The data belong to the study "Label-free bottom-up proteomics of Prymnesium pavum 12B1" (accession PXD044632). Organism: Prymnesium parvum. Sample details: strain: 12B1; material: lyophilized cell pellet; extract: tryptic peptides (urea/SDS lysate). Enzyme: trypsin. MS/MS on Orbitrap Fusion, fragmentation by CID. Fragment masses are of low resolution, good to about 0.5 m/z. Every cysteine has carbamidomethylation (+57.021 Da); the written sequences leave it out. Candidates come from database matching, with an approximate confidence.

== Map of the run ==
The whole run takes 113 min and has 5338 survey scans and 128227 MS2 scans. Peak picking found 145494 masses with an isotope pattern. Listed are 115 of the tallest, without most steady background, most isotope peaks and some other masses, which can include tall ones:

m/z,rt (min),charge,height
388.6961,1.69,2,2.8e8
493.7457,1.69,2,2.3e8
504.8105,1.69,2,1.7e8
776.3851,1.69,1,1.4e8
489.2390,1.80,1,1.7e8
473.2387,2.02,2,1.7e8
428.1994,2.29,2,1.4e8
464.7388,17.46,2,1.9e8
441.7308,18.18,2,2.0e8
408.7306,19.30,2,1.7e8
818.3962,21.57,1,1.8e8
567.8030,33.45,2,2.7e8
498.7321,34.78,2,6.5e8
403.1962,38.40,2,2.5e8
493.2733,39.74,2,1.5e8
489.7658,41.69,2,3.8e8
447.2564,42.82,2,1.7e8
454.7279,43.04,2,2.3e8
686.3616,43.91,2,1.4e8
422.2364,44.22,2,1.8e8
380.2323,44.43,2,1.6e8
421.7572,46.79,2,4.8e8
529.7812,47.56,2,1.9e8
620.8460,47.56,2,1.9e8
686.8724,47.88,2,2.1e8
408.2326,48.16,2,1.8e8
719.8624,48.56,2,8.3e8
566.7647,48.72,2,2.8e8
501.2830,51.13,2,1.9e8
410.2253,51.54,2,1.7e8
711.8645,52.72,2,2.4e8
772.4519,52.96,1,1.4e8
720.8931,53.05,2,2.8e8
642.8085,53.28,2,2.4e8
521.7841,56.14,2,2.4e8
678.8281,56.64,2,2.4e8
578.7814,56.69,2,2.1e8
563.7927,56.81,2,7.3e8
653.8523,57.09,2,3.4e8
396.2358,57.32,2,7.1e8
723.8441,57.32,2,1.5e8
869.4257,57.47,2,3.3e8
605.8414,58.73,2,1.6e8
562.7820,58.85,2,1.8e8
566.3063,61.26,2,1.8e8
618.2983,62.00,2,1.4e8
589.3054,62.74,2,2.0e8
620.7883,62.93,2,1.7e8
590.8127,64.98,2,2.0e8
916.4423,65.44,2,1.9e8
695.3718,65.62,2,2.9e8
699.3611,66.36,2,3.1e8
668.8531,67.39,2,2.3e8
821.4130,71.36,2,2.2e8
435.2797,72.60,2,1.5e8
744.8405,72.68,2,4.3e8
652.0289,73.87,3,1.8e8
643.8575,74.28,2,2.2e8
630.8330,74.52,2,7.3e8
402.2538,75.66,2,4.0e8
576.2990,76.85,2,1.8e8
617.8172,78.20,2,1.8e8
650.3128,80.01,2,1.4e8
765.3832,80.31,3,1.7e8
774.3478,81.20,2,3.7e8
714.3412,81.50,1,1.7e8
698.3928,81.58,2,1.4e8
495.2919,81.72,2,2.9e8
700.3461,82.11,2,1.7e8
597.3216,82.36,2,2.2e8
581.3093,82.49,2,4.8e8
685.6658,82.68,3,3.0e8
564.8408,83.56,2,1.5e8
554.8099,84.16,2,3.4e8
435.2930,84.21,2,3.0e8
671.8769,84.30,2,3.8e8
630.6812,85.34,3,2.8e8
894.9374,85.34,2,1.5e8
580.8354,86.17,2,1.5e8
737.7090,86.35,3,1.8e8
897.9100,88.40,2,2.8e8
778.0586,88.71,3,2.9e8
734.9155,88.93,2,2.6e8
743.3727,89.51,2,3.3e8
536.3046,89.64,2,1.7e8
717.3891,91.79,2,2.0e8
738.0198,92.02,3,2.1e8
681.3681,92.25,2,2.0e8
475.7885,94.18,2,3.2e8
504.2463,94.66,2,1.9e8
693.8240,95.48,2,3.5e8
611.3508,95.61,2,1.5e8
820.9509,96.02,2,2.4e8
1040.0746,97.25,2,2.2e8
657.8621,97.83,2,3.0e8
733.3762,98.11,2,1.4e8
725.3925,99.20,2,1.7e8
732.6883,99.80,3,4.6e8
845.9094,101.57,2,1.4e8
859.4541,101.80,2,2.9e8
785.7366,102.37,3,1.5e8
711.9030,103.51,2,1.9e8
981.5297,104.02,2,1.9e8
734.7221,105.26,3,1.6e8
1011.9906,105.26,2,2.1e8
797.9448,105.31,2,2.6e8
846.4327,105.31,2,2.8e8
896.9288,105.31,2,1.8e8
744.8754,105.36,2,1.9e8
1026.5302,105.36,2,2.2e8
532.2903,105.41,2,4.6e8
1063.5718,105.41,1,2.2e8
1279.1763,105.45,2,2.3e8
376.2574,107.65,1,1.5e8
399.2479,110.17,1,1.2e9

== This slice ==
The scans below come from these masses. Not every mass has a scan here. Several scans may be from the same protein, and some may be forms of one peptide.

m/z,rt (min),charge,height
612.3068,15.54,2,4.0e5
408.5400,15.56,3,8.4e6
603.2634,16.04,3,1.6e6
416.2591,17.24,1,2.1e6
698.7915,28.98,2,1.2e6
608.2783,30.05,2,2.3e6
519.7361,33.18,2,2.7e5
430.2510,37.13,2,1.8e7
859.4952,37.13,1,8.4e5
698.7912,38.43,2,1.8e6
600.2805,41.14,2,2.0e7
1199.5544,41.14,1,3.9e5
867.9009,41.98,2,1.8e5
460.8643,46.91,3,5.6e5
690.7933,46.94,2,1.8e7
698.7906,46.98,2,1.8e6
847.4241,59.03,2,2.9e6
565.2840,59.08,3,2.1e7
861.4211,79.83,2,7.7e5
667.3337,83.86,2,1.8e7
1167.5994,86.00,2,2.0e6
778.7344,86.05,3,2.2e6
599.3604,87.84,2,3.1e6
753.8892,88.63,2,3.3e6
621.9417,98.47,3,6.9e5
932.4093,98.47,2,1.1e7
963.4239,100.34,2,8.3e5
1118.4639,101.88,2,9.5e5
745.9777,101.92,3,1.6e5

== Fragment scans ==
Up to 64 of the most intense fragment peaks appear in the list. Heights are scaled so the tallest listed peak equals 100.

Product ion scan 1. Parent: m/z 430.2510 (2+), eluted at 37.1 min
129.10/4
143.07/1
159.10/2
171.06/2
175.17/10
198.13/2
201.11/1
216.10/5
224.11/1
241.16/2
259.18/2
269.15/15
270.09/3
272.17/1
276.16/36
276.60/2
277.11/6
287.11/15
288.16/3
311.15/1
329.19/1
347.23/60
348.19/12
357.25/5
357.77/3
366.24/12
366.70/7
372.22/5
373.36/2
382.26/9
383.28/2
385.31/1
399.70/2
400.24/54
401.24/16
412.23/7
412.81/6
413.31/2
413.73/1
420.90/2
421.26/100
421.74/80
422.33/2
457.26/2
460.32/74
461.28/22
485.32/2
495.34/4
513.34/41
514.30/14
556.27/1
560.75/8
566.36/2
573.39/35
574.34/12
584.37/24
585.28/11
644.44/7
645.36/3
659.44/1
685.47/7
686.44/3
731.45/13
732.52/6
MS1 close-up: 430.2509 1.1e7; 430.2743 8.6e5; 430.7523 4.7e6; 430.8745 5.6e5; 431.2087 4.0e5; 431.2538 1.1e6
Call: GASALIATR 0.99
From: HP domain-containing protein (AB1Y20_017897, A0AB34JQ23)
Labelled peaks:
129.10  b_2+
175.17  y_1+
198.13  b_3-H2O+
216.10  b_3+
269.15  b_4-H2O+
276.16  y_2+
287.11  b_4+
347.23  y_3+
366.24  y_7++
372.22  a_5+
382.26  b_5-H2O+
383.28  b_5-H2O+ 13C
400.24  b_5+
401.24  b_5+ 13C
421.26  prec-H2O++
460.32  y_4+
461.28  y_4+ 13C
495.34  b_6-H2O+
513.34  b_6+
514.30  b_6+ 13C
573.39  y_5+
574.34  y_5+ 13C
584.37  b_7+
585.28  b_7+ 13C
644.44  y_6+
645.36  y_6+ 13C
685.47  b_8+
686.44  b_8+ 13C
731.45  y_7+
732.52  y_7+ 13C

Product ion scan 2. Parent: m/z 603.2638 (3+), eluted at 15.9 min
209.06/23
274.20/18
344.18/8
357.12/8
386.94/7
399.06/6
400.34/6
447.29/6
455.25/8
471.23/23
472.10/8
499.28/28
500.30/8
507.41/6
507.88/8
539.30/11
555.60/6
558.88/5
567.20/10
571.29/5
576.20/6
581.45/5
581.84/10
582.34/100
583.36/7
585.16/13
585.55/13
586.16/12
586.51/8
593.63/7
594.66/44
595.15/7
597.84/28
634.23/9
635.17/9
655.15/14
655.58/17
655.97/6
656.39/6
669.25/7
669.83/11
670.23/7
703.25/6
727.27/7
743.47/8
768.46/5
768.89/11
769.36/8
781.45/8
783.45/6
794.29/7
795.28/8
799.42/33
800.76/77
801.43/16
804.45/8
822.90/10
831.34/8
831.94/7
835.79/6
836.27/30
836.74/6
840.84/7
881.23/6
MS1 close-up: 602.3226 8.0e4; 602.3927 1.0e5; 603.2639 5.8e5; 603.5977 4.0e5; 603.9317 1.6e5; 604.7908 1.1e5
Call: HAM[+15.9949]DYCSQGSRPPGTK 0.99
From: HP domain-containing protein (AB1Y20_017897, A0AB34JQ23)
Labelled peaks:
209.06  b_2+
400.34  y_8++
471.23  b_4+
472.10  b_4+ 13C
499.28  y_5+
500.30  y_5+ 13C
507.88  y_10++
634.23  b_5+
655.15  b_11++
669.25  y_12++
794.29  b_6+
799.42  y_8+
800.76  y_14++
831.34  b_15++
836.27  y_15++
881.23  b_7+

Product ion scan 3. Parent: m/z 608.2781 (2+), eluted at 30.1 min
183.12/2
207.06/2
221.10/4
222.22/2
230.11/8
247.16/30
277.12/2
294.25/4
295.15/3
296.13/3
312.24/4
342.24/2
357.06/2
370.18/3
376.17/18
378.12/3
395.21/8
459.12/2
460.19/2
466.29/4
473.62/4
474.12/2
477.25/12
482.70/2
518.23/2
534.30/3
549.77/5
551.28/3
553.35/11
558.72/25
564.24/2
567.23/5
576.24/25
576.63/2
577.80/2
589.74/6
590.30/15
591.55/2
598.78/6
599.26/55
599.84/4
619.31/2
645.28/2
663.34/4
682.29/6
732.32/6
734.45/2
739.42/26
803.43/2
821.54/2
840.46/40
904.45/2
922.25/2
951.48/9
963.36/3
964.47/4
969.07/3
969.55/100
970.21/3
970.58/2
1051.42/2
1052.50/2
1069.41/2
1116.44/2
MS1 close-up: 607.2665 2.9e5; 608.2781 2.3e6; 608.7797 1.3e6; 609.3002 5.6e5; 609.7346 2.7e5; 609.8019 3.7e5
Call: VM[+15.9949]ETGESATFK 0.99
From: HP domain-containing protein (AB1Y20_017897, A0AB34JQ23)
Labelled peaks:
230.11  b_2-NH3+
247.16  b_2+
294.25  y_2+
376.17  b_3+
395.21  y_3+
466.29  y_4+
477.25  b_4+
534.30  b_5+
553.35  y_5+
558.72  y_10++
599.26  prec-H2O++
645.28  b_6-H2O+
663.34  b_6+
682.29  y_6+
732.32  b_7-H2O+
739.42  y_7+
803.43  b_8-H2O+
840.46  y_8+
904.45  b_9-H2O+
951.48  y_9-H2O+
969.55  y_9+
1051.42  b_10-H2O+
1069.41  b_10+

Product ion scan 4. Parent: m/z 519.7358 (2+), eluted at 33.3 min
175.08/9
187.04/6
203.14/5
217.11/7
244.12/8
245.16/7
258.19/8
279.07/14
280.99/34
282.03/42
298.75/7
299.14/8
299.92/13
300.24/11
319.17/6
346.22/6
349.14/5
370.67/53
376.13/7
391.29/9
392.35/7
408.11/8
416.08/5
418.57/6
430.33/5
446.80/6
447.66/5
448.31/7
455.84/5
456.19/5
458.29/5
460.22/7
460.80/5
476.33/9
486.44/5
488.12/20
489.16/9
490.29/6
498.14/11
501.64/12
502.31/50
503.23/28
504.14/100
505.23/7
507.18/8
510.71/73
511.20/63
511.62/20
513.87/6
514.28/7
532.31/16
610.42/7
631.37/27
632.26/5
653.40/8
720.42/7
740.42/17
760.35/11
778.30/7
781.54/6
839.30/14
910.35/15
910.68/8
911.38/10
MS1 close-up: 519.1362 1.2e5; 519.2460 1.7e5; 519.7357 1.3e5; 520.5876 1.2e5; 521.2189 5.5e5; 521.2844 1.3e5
Call: M[+15.9949]MEVGGVGSR 0.75; or MM[+15.9949]EVGGVGSR 0.25
Same sequence; the site is what is uncertain.
From: CSD domain-containing protein (AB1Y20_019021, A0AB34JT52)
Labelled peaks under the best match:
175.08  y_1+
244.12  y_2-H2O+
279.07  b_2+
319.17  y_3+
408.11  b_3+
458.29  y_5-NH3+
507.18  b_4+
510.71  prec-H2O++
514.28  y_6-H2O+
532.31  y_6+
631.37  y_7+
632.26  y_7+ 13C
720.42  b_7+
760.35  y_8+

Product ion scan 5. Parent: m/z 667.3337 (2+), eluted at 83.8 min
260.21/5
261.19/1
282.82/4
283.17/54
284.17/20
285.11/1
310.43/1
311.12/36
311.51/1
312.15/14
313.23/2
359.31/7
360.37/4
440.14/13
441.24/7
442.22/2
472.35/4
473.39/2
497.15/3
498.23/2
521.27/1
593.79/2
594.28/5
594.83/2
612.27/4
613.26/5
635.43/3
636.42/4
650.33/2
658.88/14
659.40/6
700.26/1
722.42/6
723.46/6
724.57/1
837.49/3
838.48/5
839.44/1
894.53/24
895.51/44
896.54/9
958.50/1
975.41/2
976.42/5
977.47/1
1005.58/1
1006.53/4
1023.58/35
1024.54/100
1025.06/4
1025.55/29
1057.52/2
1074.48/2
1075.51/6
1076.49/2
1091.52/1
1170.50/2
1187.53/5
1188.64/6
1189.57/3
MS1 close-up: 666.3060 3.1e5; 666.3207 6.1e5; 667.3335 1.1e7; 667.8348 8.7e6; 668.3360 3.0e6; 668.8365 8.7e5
Call: FYEGDSYIVLK 0.99
From: HP domain-containing protein (AB1Y20_017897, A0AB34JQ23)
Labelled peaks:
260.21  y_2+
283.17  a_2+
311.12  b_2+
359.31  y_3+
440.14  b_3+
472.35  y_4+
497.15  b_4+
593.79  y_10++
612.27  b_5+
635.43  y_5+
722.42  y_6+
837.49  y_7+
894.53  y_8+
975.41  b_8+
1006.53  y_9-NH3+
1023.58  y_9+
1074.48  b_9+
1187.53  b_10+

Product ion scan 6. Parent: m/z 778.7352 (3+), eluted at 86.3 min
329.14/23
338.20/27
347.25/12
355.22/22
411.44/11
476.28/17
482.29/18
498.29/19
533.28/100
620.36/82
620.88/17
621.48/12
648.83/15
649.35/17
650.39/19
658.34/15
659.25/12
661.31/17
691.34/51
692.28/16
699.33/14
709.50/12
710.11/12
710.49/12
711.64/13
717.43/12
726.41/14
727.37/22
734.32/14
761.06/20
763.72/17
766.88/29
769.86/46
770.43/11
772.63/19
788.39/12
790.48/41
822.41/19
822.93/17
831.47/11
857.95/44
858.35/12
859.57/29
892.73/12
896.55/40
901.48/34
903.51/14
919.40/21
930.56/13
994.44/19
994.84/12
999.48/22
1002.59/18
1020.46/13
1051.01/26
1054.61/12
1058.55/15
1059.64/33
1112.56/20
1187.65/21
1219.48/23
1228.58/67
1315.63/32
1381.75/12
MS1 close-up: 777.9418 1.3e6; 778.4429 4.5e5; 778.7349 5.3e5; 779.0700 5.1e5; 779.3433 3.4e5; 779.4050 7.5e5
Call: LIQVSDASGQLTTTEVASGELSK 0.99
From: HP domain-containing protein (AB1Y20_017897, A0AB34JQ23)
Labelled peaks:
338.20  b_3-NH3+
347.25  y_3+
355.22  b_3+
476.28  y_4+
533.28  y_5+
620.36  y_6+
648.83  b_13-H2O++
658.34  b_13++
691.34  y_7+
692.28  y_7+ 13C
699.33  b_14-H2O++ or a_7+
727.37  b_7+
761.06  y_15++
790.48  y_8+
822.41  b_16++
857.95  b_17++
901.48  b_18++
919.40  y_9+
994.44  b_20++
999.48  b_10+
1020.46  y_10+
1051.01  b_21++
1054.61  y_21++
1112.56  b_11+

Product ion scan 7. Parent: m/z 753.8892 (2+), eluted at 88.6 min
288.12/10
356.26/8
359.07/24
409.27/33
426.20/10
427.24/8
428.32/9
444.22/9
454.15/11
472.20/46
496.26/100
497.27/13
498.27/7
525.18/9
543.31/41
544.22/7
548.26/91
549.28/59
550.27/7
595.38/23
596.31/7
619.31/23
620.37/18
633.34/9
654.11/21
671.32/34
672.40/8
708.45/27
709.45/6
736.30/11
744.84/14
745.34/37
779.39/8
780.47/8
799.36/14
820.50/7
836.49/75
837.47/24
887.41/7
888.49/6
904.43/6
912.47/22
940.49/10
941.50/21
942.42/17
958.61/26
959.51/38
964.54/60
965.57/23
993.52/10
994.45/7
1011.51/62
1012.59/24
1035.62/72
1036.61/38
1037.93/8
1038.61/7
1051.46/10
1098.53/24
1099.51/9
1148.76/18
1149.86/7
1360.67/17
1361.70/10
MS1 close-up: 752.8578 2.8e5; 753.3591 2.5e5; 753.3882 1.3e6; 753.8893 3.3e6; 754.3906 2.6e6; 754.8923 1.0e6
Call: DGDALAQGALVSYVK 0.99
From: CSD domain-containing protein (AB1Y20_019021, A0AB34JT52)
Labelled peaks:
288.12  b_3+
359.07  b_4+
409.27  y_3+
444.22  a_5+
454.15  b_5-H2O+
472.20  b_5+
496.26  y_4+
497.27  y_4+ 13C
525.18  b_6-H2O+
543.31  b_6+
544.22  b_6+ 13C
595.38  y_5+
596.31  y_5+ 13C
671.32  b_7+
672.40  b_7+ 13C
708.45  y_6+
709.45  y_6+ 13C
744.84  prec-H2O++
779.39  y_7+
799.36  b_9+
836.49  y_8+
837.47  y_8+ 13C
912.47  b_10+
964.54  y_9+
965.57  y_9+ 13C
993.52  b_11-H2O+
1011.51  b_11+
1012.59  b_11+ 13C
1035.62  y_10+
1036.61  y_10+ 13C
1098.53  b_12+
1099.51  b_12+ 13C
1148.76  y_11+
1149.86  y_11+ 13C
1360.67  b_14+
1361.70  b_14+ 13C

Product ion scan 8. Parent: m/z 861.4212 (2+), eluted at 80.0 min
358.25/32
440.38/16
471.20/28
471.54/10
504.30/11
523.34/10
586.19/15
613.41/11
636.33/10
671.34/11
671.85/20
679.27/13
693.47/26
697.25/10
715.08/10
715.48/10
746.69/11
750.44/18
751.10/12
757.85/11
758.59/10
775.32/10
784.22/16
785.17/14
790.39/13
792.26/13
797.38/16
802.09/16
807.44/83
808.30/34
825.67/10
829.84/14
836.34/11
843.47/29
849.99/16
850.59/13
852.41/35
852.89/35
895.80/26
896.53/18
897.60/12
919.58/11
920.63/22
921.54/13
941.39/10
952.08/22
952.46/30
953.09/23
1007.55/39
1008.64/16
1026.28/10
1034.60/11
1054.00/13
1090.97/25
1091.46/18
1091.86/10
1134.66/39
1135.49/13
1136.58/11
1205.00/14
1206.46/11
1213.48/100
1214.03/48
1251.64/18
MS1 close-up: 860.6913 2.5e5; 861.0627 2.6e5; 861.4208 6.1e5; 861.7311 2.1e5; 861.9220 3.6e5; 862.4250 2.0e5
Call: [+27.9949]-TVELDESLGGGPVQHR 0.85
From: HP domain-containing protein (AB1Y20_017897, A0AB34JQ23)
Labelled peaks:
358.25  b_3+
440.38  y_3+
471.20  b_4+
504.30  y_10++
586.19  b_5+
636.33  y_5+
693.47  y_6+
697.25  b_6-H2O+
715.48  b_6+
750.44  y_7+
790.39  y_8-NH3+
807.44  y_8+
808.30  y_8+ 13C
852.41  prec-H2O++
920.63  y_9+
921.54  y_9+ 13C
1007.55  y_10+
1008.64  y_10+ 13C
1136.58  y_11+
1251.64  y_12+

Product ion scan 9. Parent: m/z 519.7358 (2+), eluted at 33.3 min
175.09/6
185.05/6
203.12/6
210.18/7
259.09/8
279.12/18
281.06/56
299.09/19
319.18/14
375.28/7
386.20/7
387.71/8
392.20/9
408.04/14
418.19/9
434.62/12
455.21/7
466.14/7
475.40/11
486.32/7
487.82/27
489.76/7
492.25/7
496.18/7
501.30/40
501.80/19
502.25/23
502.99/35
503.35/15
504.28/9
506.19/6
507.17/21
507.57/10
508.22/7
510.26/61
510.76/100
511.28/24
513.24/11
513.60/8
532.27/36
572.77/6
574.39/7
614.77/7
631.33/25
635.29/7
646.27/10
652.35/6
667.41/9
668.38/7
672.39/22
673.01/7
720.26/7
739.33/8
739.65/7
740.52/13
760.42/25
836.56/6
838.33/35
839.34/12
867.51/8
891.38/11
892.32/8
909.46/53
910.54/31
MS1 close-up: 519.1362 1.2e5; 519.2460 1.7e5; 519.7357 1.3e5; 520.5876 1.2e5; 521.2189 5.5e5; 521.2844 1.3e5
Call: M[+15.9949]MEVGGVGSR 0.90; or MM[+15.9949]EVGGVGSR 0.10
Same sequence; the site is what is uncertain.
From: CSD domain-containing protein (AB1Y20_019021, A0AB34JT52)
Labelled peaks under the best match:
175.09  y_1+
279.12  b_2+
319.18  y_3+
408.04  b_3+
418.19  y_4+
507.17  b_4+
510.76  prec-H2O++
532.27  y_6+
631.33  y_7+
720.26  b_7+
760.42  y_8+
891.38  y_9+
892.32  y_9+ 13C

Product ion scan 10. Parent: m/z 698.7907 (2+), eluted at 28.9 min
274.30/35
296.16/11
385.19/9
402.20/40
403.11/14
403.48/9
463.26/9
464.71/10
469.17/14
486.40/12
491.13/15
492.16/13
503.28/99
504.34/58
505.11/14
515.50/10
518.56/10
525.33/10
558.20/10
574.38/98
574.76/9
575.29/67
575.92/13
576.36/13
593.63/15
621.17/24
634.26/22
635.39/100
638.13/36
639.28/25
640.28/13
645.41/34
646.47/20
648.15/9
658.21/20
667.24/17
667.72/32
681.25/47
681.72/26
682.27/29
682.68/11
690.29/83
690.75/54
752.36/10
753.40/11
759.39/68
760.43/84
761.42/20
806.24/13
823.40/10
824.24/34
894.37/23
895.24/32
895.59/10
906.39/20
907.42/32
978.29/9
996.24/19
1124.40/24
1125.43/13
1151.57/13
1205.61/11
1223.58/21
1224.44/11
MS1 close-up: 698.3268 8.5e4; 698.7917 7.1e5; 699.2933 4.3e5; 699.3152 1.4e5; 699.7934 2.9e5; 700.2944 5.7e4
Call: MDDEM[+15.9949]GGAATQVR 0.99
From: HP domain-containing protein (AB1Y20_017897, A0AB34JQ23)
Labelled peaks:
274.30  y_2+
385.19  y_3-NH3+
402.20  y_3+
403.11  y_3+ 13C
463.26  a_4+
491.13  b_4+
503.28  y_4+
518.56  y_10++
574.38  y_5+
575.92  y_11++
638.13  b_5+
645.41  y_6+
667.24  a_6+
690.75  prec-NH3++
752.36  b_7+
759.39  y_8+
823.40  b_8+
894.37  b_9+
906.39  y_9+

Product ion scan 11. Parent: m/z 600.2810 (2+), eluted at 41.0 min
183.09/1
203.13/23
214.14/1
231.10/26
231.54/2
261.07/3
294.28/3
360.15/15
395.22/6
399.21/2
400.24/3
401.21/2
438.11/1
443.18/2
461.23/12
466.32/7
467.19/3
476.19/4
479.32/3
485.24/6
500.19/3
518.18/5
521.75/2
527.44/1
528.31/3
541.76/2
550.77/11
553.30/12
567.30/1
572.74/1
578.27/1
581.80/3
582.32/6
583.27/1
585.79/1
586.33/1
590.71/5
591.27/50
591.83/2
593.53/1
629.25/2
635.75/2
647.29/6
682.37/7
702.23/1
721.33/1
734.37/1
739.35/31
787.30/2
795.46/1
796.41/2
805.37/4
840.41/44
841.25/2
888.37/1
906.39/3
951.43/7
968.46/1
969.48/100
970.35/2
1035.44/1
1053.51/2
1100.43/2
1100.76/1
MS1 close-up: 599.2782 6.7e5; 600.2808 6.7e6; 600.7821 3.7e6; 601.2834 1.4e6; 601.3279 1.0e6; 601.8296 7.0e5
Compared with scan 3, this peptide measures about 15.99 Da lighter. Recurring here: scan 3's y_2+, y_3+, y_4+, y_5+, y_6+, y_7+, y_8+ and y_9+. Moved by the same mass: scan 3's b_2+ to 231.10, b_3+ to 360.15, b_4+ to 461.23, b_5+ to 518.18, b_6+ to 647.29.
Call: VMETGESATFK 0.99
From: HP domain-containing protein (AB1Y20_017897, A0AB34JQ23)
Labelled peaks:
203.13  a_2+
231.10  b_2+
294.28  y_2+
360.15  b_3+
395.22  y_3+
461.23  b_4+
466.32  y_4+
476.19  y_9-H2O++
485.24  y_9++
500.19  b_5-H2O+
518.18  b_5+
541.76  y_10-H2O++
550.77  y_10++
553.30  y_5+
591.27  prec-H2O++
629.25  b_6-H2O+
647.29  b_6+
682.37  y_6+
739.35  y_7+
805.37  b_8+
840.41  y_8+
841.25  y_8+ 13C
906.39  b_9+
951.43  y_9-H2O+
969.48  y_9+
970.35  y_9+ 13C
1053.51  b_10+
1100.43  y_10+

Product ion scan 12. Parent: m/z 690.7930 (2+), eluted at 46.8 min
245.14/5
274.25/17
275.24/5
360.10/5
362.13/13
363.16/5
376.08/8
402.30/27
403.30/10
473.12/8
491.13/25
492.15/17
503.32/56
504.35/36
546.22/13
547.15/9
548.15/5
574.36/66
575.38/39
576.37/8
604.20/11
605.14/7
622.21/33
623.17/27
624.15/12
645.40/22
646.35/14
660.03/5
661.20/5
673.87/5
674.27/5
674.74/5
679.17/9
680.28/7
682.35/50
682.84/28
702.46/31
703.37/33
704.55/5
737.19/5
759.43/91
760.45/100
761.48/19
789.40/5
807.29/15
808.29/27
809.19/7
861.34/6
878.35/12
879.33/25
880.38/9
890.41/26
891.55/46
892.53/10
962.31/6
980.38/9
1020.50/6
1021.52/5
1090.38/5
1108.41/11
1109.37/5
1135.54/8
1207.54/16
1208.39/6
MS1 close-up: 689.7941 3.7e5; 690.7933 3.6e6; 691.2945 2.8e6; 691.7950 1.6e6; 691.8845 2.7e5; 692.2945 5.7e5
Compared with scan 10, this peptide measures about 16.00 Da lighter. The peaks in common include scan 10's b_4+, y_2+, y_3+, y_4+, y_5+, y_6+ and y_8+. Moved by the same mass: that scan's b_5+ to 622.21, b_8+ to 807.29, b_9+ to 878.35, y_9+ to 890.41.
Call: MDDEMGGAATQVR 0.99
From: HP domain-containing protein (AB1Y20_017897, A0AB34JQ23)
Labelled peaks:
274.25  y_2+
362.13  b_3+
402.30  y_3+
403.30  y_3+ 13C
473.12  b_4-H2O+
491.13  b_4+
503.32  y_4+
574.36  y_5+
604.20  b_5-H2O+
622.21  b_5+
645.40  y_6+
679.17  b_6+
702.46  y_7+
759.43  y_8+
789.40  b_8-H2O+
807.29  b_8+
861.34  b_9-NH3+
878.35  b_9+
890.41  y_9+
962.31  b_10-NH3+
1090.38  b_11-NH3+

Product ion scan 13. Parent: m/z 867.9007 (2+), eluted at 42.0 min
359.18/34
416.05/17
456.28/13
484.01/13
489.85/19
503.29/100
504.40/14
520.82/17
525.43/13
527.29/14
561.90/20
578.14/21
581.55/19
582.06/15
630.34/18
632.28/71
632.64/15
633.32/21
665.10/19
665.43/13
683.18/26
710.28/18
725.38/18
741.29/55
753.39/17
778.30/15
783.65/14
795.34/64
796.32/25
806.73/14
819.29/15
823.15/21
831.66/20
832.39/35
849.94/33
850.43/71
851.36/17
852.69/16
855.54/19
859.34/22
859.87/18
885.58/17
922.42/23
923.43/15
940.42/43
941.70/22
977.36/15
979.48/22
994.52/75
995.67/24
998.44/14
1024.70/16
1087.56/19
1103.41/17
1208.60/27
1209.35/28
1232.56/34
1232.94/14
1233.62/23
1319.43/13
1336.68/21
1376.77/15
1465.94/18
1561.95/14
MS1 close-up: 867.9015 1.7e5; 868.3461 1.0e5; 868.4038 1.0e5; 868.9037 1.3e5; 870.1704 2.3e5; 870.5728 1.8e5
Call: AAQQQDVQAYESGPSR 0.99
From: Peroxin-5 (AB1Y20_000450, A0AB34K6H2)
Labelled peaks:
359.18  y_3+
503.29  y_5+
504.40  y_5+ 13C
527.29  b_5+
632.28  y_6+
741.29  b_7+
778.30  y_7-NH3+
795.34  y_7+
796.32  y_7+ 13C
832.39  y_15++
922.42  b_9-H2O+
940.42  b_9+
994.52  y_9+
995.67  y_9+ 13C
1103.41  b_10+
1208.60  y_11+
1232.56  b_11+
1336.68  y_12+

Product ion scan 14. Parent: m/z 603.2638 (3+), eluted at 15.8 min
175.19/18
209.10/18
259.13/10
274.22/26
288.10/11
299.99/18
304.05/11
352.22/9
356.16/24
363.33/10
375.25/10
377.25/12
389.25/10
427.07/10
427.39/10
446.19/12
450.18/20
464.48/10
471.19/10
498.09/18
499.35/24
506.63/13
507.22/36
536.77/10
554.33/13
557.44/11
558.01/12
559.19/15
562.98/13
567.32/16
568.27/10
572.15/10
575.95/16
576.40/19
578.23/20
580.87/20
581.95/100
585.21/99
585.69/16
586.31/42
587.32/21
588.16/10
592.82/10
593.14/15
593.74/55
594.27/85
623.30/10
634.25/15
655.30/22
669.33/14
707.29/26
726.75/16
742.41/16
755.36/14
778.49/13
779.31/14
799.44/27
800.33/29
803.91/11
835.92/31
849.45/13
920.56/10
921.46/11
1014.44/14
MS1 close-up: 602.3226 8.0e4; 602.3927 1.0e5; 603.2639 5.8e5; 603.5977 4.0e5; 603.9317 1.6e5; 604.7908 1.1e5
Same precursor as scan 2 and at about the same time. Recurring here: scan 2's b_2+, b_4+, b_5+, y_5+, y_8+, y_12++, y_14++ and y_15++.
Call: HAM[+15.9949]DYCSQGSRPPGTK 0.99
From: HP domain-containing protein (AB1Y20_017897, A0AB34JQ23)
Labelled peaks:
209.10  b_2+
356.16  b_3+
464.48  y_9++
471.19  b_4+
499.35  y_5+
634.25  b_5+
655.30  y_6+ or b_11++
669.33  y_12++
726.75  y_13++
742.41  y_7+
799.44  y_8+
800.33  y_14++
835.92  y_15++
1014.44  y_10+

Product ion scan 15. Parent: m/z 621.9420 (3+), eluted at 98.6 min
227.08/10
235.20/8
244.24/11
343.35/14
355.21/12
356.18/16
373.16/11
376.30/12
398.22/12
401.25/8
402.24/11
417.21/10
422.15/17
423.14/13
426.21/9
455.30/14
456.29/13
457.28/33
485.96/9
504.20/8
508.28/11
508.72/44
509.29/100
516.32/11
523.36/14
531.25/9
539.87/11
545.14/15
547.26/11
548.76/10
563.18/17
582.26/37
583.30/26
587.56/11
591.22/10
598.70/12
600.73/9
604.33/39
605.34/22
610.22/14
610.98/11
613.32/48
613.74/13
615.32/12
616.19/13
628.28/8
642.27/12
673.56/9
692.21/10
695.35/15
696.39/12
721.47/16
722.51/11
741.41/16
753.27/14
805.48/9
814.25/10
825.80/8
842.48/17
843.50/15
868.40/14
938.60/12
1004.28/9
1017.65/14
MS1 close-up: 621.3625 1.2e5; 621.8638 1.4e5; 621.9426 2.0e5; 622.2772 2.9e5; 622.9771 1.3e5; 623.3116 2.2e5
Call: ETQGFESDQFLQCFK 0.99
From: HP domain-containing protein (AB1Y20_017897, A0AB34JQ23)
Labelled peaks:
398.22  b_4-H2O+
485.96  y_7++
545.14  b_5-H2O+
563.18  b_5+
582.26  y_4+
616.19  prec-H2O+++
692.21  b_6+
695.35  y_5+
753.27  y_12++
842.48  y_6+

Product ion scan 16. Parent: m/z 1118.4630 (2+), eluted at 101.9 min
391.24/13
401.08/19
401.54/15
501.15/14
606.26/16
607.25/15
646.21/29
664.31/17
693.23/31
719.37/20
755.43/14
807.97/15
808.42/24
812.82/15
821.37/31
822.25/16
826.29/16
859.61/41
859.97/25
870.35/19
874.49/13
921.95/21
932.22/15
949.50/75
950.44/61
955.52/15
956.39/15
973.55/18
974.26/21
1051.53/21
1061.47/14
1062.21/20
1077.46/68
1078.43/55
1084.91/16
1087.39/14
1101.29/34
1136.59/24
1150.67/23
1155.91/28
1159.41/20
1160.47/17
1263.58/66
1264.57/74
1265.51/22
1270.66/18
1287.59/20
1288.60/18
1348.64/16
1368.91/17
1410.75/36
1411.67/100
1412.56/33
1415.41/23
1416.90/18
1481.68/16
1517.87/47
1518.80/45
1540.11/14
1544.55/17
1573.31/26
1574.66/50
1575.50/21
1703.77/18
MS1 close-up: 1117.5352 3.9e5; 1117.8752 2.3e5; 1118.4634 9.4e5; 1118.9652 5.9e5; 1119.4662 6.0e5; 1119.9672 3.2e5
Call: EECMLYFWQGAQSSQDEK 0.99
From: HP domain-containing protein (AB1Y20_017897, A0AB34JQ23)
Labelled peaks:
391.24  y_3+
401.08  b_3-H2O+
501.15  y_4-H2O+
606.26  y_5+
693.23  y_6+
808.42  b_6-H2O+
821.37  y_7+
822.25  y_7+ 13C
826.29  b_6+
949.50  y_9+
955.52  b_7-H2O+
973.55  b_7+
1077.46  y_10+
1078.43  y_10+ 13C
1159.41  b_8+
1160.47  b_8+ 13C
1263.58  y_11+
1287.59  b_9+
1288.60  b_9+ 13C
1410.75  y_12+
1415.41  b_11+

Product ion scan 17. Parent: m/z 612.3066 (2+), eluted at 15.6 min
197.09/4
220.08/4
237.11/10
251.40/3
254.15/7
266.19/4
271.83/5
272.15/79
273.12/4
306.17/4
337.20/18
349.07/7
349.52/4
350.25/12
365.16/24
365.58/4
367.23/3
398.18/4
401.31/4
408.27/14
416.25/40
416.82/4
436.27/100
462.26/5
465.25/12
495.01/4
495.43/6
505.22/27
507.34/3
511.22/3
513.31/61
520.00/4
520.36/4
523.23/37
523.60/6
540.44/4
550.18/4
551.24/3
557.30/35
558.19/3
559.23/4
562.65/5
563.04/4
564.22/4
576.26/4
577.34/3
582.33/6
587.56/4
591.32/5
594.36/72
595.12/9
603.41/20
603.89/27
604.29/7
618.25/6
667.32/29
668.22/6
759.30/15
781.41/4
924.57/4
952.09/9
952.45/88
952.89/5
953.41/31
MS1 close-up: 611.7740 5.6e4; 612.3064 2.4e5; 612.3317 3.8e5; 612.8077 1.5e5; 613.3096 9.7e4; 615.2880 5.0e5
Call: VHLDSDREPR 0.99
From: HP domain-containing protein (AB1Y20_017897, A0AB34JQ23)
Labelled peaks:
237.11  b_2+
254.15  y_2-H2O+
272.15  y_2+
350.25  b_3+
401.31  y_3+
465.25  b_4+
557.30  y_4+
558.19  y_4+ 13C
603.41  prec-H2O++
667.32  b_6+
668.22  b_6+ 13C
759.30  y_6+
952.45  b_8+

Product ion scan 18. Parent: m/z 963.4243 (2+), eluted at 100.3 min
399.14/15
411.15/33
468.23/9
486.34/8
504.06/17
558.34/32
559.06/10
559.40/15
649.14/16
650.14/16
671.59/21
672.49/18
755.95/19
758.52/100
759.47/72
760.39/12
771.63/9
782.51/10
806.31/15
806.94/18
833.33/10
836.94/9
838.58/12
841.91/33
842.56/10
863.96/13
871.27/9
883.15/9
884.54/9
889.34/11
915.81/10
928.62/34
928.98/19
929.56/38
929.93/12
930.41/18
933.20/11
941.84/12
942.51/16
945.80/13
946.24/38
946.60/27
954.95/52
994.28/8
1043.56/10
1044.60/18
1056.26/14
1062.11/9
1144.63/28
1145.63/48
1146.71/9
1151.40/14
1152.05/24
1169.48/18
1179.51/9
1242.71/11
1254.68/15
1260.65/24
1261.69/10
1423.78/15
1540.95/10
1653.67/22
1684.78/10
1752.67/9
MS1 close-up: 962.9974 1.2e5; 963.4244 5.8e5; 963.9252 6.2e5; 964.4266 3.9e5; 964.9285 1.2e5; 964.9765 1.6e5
Call: [+27.9949]-TDGDSYDTDGISLFHVR 0.90
From: HP domain-containing protein (AB1Y20_017897, A0AB34JQ23)
Labelled peaks:
399.14  b_4-H2O+
411.15  y_3+
486.34  b_5-H2O+
504.06  b_5+
558.34  y_4+
649.14  b_6-H2O+
671.59  y_5+
758.52  y_6+
782.51  b_7+
883.15  b_8+
928.62  y_8+
1043.56  y_9+
1144.63  y_10+
1242.71  y_11-NH3+

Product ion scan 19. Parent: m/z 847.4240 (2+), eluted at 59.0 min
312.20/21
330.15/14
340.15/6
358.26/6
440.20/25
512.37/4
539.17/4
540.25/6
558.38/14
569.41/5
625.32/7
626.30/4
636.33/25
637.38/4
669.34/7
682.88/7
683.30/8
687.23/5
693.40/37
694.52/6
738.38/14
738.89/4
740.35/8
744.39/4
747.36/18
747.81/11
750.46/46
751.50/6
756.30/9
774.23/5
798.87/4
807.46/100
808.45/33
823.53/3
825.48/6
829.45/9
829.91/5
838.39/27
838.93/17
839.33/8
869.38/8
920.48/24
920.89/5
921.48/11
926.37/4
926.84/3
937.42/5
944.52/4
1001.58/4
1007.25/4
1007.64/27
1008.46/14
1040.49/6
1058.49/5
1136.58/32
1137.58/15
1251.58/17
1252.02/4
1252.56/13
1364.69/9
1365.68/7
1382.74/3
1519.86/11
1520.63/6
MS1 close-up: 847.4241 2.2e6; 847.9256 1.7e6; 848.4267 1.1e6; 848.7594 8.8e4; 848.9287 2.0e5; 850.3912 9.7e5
Relative to scan 8, the neutral mass is about 27.99 Da lighter. Recurring here: scan 8's y_5+, y_6+, y_7+, y_8+, y_9+, y_10+, y_11+ and y_12+. Moved by the same mass: that scan's b_3+ to 330.15, b_5+ to 558.38, b_6+ to 687.23.
Call: TVELDESLGGGPVQHR 0.99
From: HP domain-containing protein (AB1Y20_017897, A0AB34JQ23)
Labelled peaks:
312.20  y_2+ or b_3-H2O+
330.15  b_3+
440.20  y_3+
539.17  y_4+
540.25  b_5-H2O+
558.38  b_5+
636.33  y_5+
637.38  y_5+ 13C
669.34  b_6-H2O+
682.88  y_13++
687.23  b_6+
693.40  y_6+
694.52  y_6+ 13C
738.38  y_14-H2O++
747.36  y_14++
750.46  y_7+
751.50  y_7+ 13C
756.30  b_7-H2O+
774.23  b_7+
807.46  y_8+
808.45  y_8+ 13C
838.39  prec-H2O++
869.38  b_8-H2O+
920.48  y_9+
926.37  b_9-H2O+
944.52  b_9+
1001.58  b_10+
1007.64  y_10+
1008.46  y_10+ 13C
1040.49  b_11-H2O+
1058.49  b_11+
1136.58  y_11+
1251.58  y_12+
1364.69  y_13+
1382.74  b_14+
1519.86  b_15+

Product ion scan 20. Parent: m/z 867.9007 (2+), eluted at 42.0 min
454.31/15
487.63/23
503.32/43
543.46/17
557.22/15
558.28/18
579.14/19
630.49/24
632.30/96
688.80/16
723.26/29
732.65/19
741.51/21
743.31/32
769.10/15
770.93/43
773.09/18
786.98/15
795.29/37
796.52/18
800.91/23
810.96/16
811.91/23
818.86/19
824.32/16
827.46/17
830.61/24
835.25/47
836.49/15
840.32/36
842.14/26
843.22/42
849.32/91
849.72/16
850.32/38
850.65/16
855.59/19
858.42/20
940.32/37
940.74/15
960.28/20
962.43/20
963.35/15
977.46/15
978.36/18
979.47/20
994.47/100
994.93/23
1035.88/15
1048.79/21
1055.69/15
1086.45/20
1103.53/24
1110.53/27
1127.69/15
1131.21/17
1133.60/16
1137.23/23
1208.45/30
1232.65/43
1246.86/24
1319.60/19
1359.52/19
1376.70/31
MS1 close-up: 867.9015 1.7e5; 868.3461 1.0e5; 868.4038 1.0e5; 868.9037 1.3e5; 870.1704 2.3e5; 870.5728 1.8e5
The same precursor as scan 13 and at about the same time. Recurring here: that scan's b_9+, b_10+, b_11+, y_5+, y_6+, y_7+, y_9+ and y_11+.
Call: AAQQQDVQAYESGPSR 0.99
From: Peroxin-5 (AB1Y20_000450, A0AB34K6H2)
Labelled peaks:
503.32  y_5+
632.30  y_6+
723.26  b_7-H2O+
741.51  b_7+
795.29  y_7+
940.32  b_9+
977.46  y_9-NH3+
994.47  y_9+
1086.45  b_10-NH3+
1103.53  b_10+
1208.45  y_11+
1232.65  b_11+
1319.60  b_12+
1359.52  b_13-NH3+
1376.70  b_13+

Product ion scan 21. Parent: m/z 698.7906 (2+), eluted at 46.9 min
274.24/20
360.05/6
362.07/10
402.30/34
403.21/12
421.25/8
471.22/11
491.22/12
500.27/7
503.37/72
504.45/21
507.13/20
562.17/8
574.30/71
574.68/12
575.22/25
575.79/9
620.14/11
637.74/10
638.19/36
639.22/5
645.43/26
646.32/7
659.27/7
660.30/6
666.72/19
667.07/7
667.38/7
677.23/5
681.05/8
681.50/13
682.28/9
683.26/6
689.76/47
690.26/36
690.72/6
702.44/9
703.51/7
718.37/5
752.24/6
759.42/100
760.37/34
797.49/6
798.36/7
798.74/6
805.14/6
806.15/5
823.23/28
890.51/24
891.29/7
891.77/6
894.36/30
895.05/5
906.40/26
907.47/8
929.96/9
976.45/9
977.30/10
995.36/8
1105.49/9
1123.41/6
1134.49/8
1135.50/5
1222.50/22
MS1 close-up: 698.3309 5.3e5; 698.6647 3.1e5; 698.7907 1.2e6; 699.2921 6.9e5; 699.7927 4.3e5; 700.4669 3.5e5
The same precursor as scan 10, but 18 min later. Shared peaks include that scan's b_9+, y_2+, y_3+, y_4+, y_5+, y_6+, y_8+ and y_9+.
Call: MDDEM[+15.9949]GGAATQVR 0.60; or M[+15.9949]DDEMGGAATQVR 0.40
Same sequence; the site is what is uncertain.
From: HP domain-containing protein (AB1Y20_017897, A0AB34JQ23)
Labelled peaks under the best match:
274.24  y_2+
362.07  b_3+
402.30  y_3+
403.21  y_3+ 13C
491.22  b_4+
503.37  y_4+
504.45  y_4+ 13C
574.30  y_5+
620.14  b_5-H2O+
638.19  b_5+
639.22  b_5+ 13C
645.43  y_6+
646.32  y_6+ 13C
677.23  b_6-H2O+
689.76  prec-H2O++
702.44  y_7+
752.24  b_7+
759.42  y_8+
760.37  y_8+ 13C
823.23  b_8+
894.36  b_9+
906.40  y_9+
907.47  y_9+ 13C
977.30  b_10-H2O+
995.36  b_10+
1105.49  b_11-H2O+
1123.41  b_11+
1222.50  b_12+

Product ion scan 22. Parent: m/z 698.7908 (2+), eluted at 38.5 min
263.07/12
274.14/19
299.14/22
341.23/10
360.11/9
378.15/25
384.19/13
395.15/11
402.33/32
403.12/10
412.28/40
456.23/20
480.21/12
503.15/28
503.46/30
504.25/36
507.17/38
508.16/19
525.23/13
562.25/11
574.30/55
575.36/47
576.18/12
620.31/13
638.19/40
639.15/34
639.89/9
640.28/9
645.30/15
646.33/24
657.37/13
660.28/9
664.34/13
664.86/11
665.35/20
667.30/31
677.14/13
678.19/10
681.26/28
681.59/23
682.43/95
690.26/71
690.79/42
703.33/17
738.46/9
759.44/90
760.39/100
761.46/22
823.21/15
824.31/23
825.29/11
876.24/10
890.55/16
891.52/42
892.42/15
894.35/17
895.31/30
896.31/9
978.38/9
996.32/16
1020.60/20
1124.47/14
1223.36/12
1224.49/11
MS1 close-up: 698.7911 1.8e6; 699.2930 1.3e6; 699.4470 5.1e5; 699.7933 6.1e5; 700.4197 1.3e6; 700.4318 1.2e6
Same precursor as scan 10, but 10 min later. A modification may sit on another residue here, which would move the fragments between the two sites. The peaks in common include scan 10's b_8+, b_9+, y_2+, y_3+, y_4+, y_5+, y_6+ and y_8+.
Call: M[+15.9949]DDEMGGAATQVR 0.99
From: HP domain-containing protein (AB1Y20_017897, A0AB34JQ23)
Labelled peaks:
263.07  b_2+
274.14  y_2+
360.11  b_3-H2O+
378.15  b_3+
384.19  y_3-H2O+
402.33  y_3+
503.46  y_4+
507.17  b_4+
574.30  y_5+
638.19  b_5+
645.30  y_6+
677.14  b_6-H2O+
690.26  prec-H2O++
759.44  y_8+
823.21  b_8+
876.24  b_9-H2O+
890.55  y_9+
894.35  b_9+

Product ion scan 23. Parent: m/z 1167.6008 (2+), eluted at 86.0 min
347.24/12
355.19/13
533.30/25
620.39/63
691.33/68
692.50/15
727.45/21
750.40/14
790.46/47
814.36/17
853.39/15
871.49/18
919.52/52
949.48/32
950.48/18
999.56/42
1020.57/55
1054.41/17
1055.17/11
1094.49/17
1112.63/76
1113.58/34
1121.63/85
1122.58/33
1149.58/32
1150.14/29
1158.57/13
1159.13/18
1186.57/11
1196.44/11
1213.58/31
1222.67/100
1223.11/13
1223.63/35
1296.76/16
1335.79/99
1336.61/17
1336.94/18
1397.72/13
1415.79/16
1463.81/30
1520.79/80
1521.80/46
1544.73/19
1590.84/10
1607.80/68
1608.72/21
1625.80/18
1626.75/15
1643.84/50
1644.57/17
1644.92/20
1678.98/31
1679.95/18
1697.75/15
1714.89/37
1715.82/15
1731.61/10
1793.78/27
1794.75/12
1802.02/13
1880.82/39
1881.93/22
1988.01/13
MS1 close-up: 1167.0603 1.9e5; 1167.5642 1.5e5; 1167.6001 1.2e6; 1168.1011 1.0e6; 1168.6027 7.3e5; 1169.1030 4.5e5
Same neutral mass as scan 6, at another charge and at about the same time. Shared peaks include scan 6's y_3+, y_5+, y_6+, y_7+, y_8+, y_9+, y_10+ and y_21++.
Call: LIQVSDASGQLTTTEVASGELSK 0.99
From: HP domain-containing protein (AB1Y20_017897, A0AB34JQ23)
Labelled peaks:
347.24  y_3+
355.19  b_3+
533.30  y_5+
620.39  y_6+
691.33  y_7+
692.50  y_7+ 13C
727.45  b_7+
790.46  y_8+
814.36  b_8+
853.39  b_9-H2O+
871.49  b_9+
919.52  y_9+
999.56  b_10+
1020.57  y_10+
1054.41  y_21++
1112.63  b_11+
1113.58  b_11+ 13C
1121.63  y_11+
1122.58  y_11+ 13C
1158.57  prec-H2O++
1213.58  b_12+
1222.67  y_12+
1296.76  b_13-H2O+
1335.79  y_13+
1336.61  y_13+ 13C
1397.72  b_14-H2O+
1415.79  b_14+
1463.81  y_14+
1520.79  y_15+
1521.80  y_15+ 13C
1544.73  b_15+
1590.84  y_16-NH3+
1607.80  y_16+
1608.72  y_16+ 13C
1625.80  b_16-H2O+
1626.75  b_16-H2O+ 13C
1643.84  b_16+
1678.98  y_17+
1679.95  y_17+ 13C
1714.89  b_17+
1715.82  b_17+ 13C
1793.78  y_18+
1794.75  y_18+ 13C
1802.02  b_18+
1880.82  y_19+
1881.93  y_19+ 13C
1988.01  b_20+

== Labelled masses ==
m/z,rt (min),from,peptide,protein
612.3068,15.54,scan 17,VHLDSDREPR,HP domain-containing protein (A0AB34JQ23)
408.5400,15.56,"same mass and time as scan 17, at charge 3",VHLDSDREPR,HP domain-containing protein (A0AB34JQ23)
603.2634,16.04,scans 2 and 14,HAM[+15.9949]DYCSQGSRPPGTK,HP domain-containing protein (A0AB34JQ23)
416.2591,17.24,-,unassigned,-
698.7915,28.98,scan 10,MDDEM[+15.9949]GGAATQVR,HP domain-containing protein (A0AB34JQ23)
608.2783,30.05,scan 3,VM[+15.9949]ETGESATFK,HP domain-containing protein (A0AB34JQ23)
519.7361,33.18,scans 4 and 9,M[+15.9949]MEVGGVGSR (site uncertain),CSD domain-containing protein (A0AB34JT52)
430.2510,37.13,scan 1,GASALIATR,HP domain-containing protein (A0AB34JQ23)
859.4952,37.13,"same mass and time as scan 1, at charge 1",GASALIATR,HP domain-containing protein (A0AB34JQ23)
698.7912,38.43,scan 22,M[+15.9949]DDEMGGAATQVR,HP domain-containing protein (A0AB34JQ23)
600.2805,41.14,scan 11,VMETGESATFK,HP domain-containing protein (A0AB34JQ23)
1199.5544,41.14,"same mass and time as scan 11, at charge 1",VMETGESATFK,HP domain-containing protein (A0AB34JQ23)
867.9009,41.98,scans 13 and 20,AAQQQDVQAYESGPSR,Peroxin-5 (A0AB34K6H2)
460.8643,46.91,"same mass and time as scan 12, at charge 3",MDDEMGGAATQVR,HP domain-containing protein (A0AB34JQ23)
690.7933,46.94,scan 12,MDDEMGGAATQVR,HP domain-containing protein (A0AB34JQ23)
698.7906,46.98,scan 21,MDDEM[+15.9949]GGAATQVR (site uncertain),HP domain-containing protein (A0AB34JQ23)
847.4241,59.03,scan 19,TVELDESLGGGPVQHR,HP domain-containing protein (A0AB34JQ23)
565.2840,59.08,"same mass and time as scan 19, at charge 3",TVELDESLGGGPVQHR,HP domain-containing protein (A0AB34JQ23)
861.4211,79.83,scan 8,[+27.9949]-TVELDESLGGGPVQHR,HP domain-containing protein (A0AB34JQ23)
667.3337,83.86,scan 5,FYEGDSYIVLK,HP domain-containing protein (A0AB34JQ23)
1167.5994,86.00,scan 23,LIQVSDASGQLTTTEVASGELSK,HP domain-containing protein (A0AB34JQ23)
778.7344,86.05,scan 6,LIQVSDASGQLTTTEVASGELSK,HP domain-containing protein (A0AB34JQ23)
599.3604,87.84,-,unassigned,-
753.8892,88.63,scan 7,DGDALAQGALVSYVK,CSD domain-containing protein (A0AB34JT52)
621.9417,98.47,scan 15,ETQGFESDQFLQCFK,HP domain-containing protein (A0AB34JQ23)
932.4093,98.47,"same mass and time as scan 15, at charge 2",ETQGFESDQFLQCFK,HP domain-containing protein (A0AB34JQ23)
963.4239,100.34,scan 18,[+27.9949]-TDGDSYDTDGISLFHVR,HP domain-containing protein (A0AB34JQ23)
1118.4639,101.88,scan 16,EECMLYFWQGAQSSQDEK,HP domain-containing protein (A0AB34JQ23)
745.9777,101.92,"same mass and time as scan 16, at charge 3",EECMLYFWQGAQSSQDEK,HP domain-containing protein (A0AB34JQ23)

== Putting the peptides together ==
- Scans 1, 2, 3, 5, 6, 8, 10, 11, 12, 14, 15, 16, 17, 18, 19, 21, 22 and 23: 11 peptides of HP domain-containing protein (AB1Y20_017897, A0AB34JQ23). These scans cover residues 52-62, 96-126, 260-282, 318-333, 337-347, 448-487, 520-536 and 625-634 of its 837 residues.
- Scans 4, 7 and 9: 2 peptides of CSD domain-containing protein (AB1Y20_019021, A0AB34JT52). These scans cover residues 22-31 and 157-171 of its 304 residues.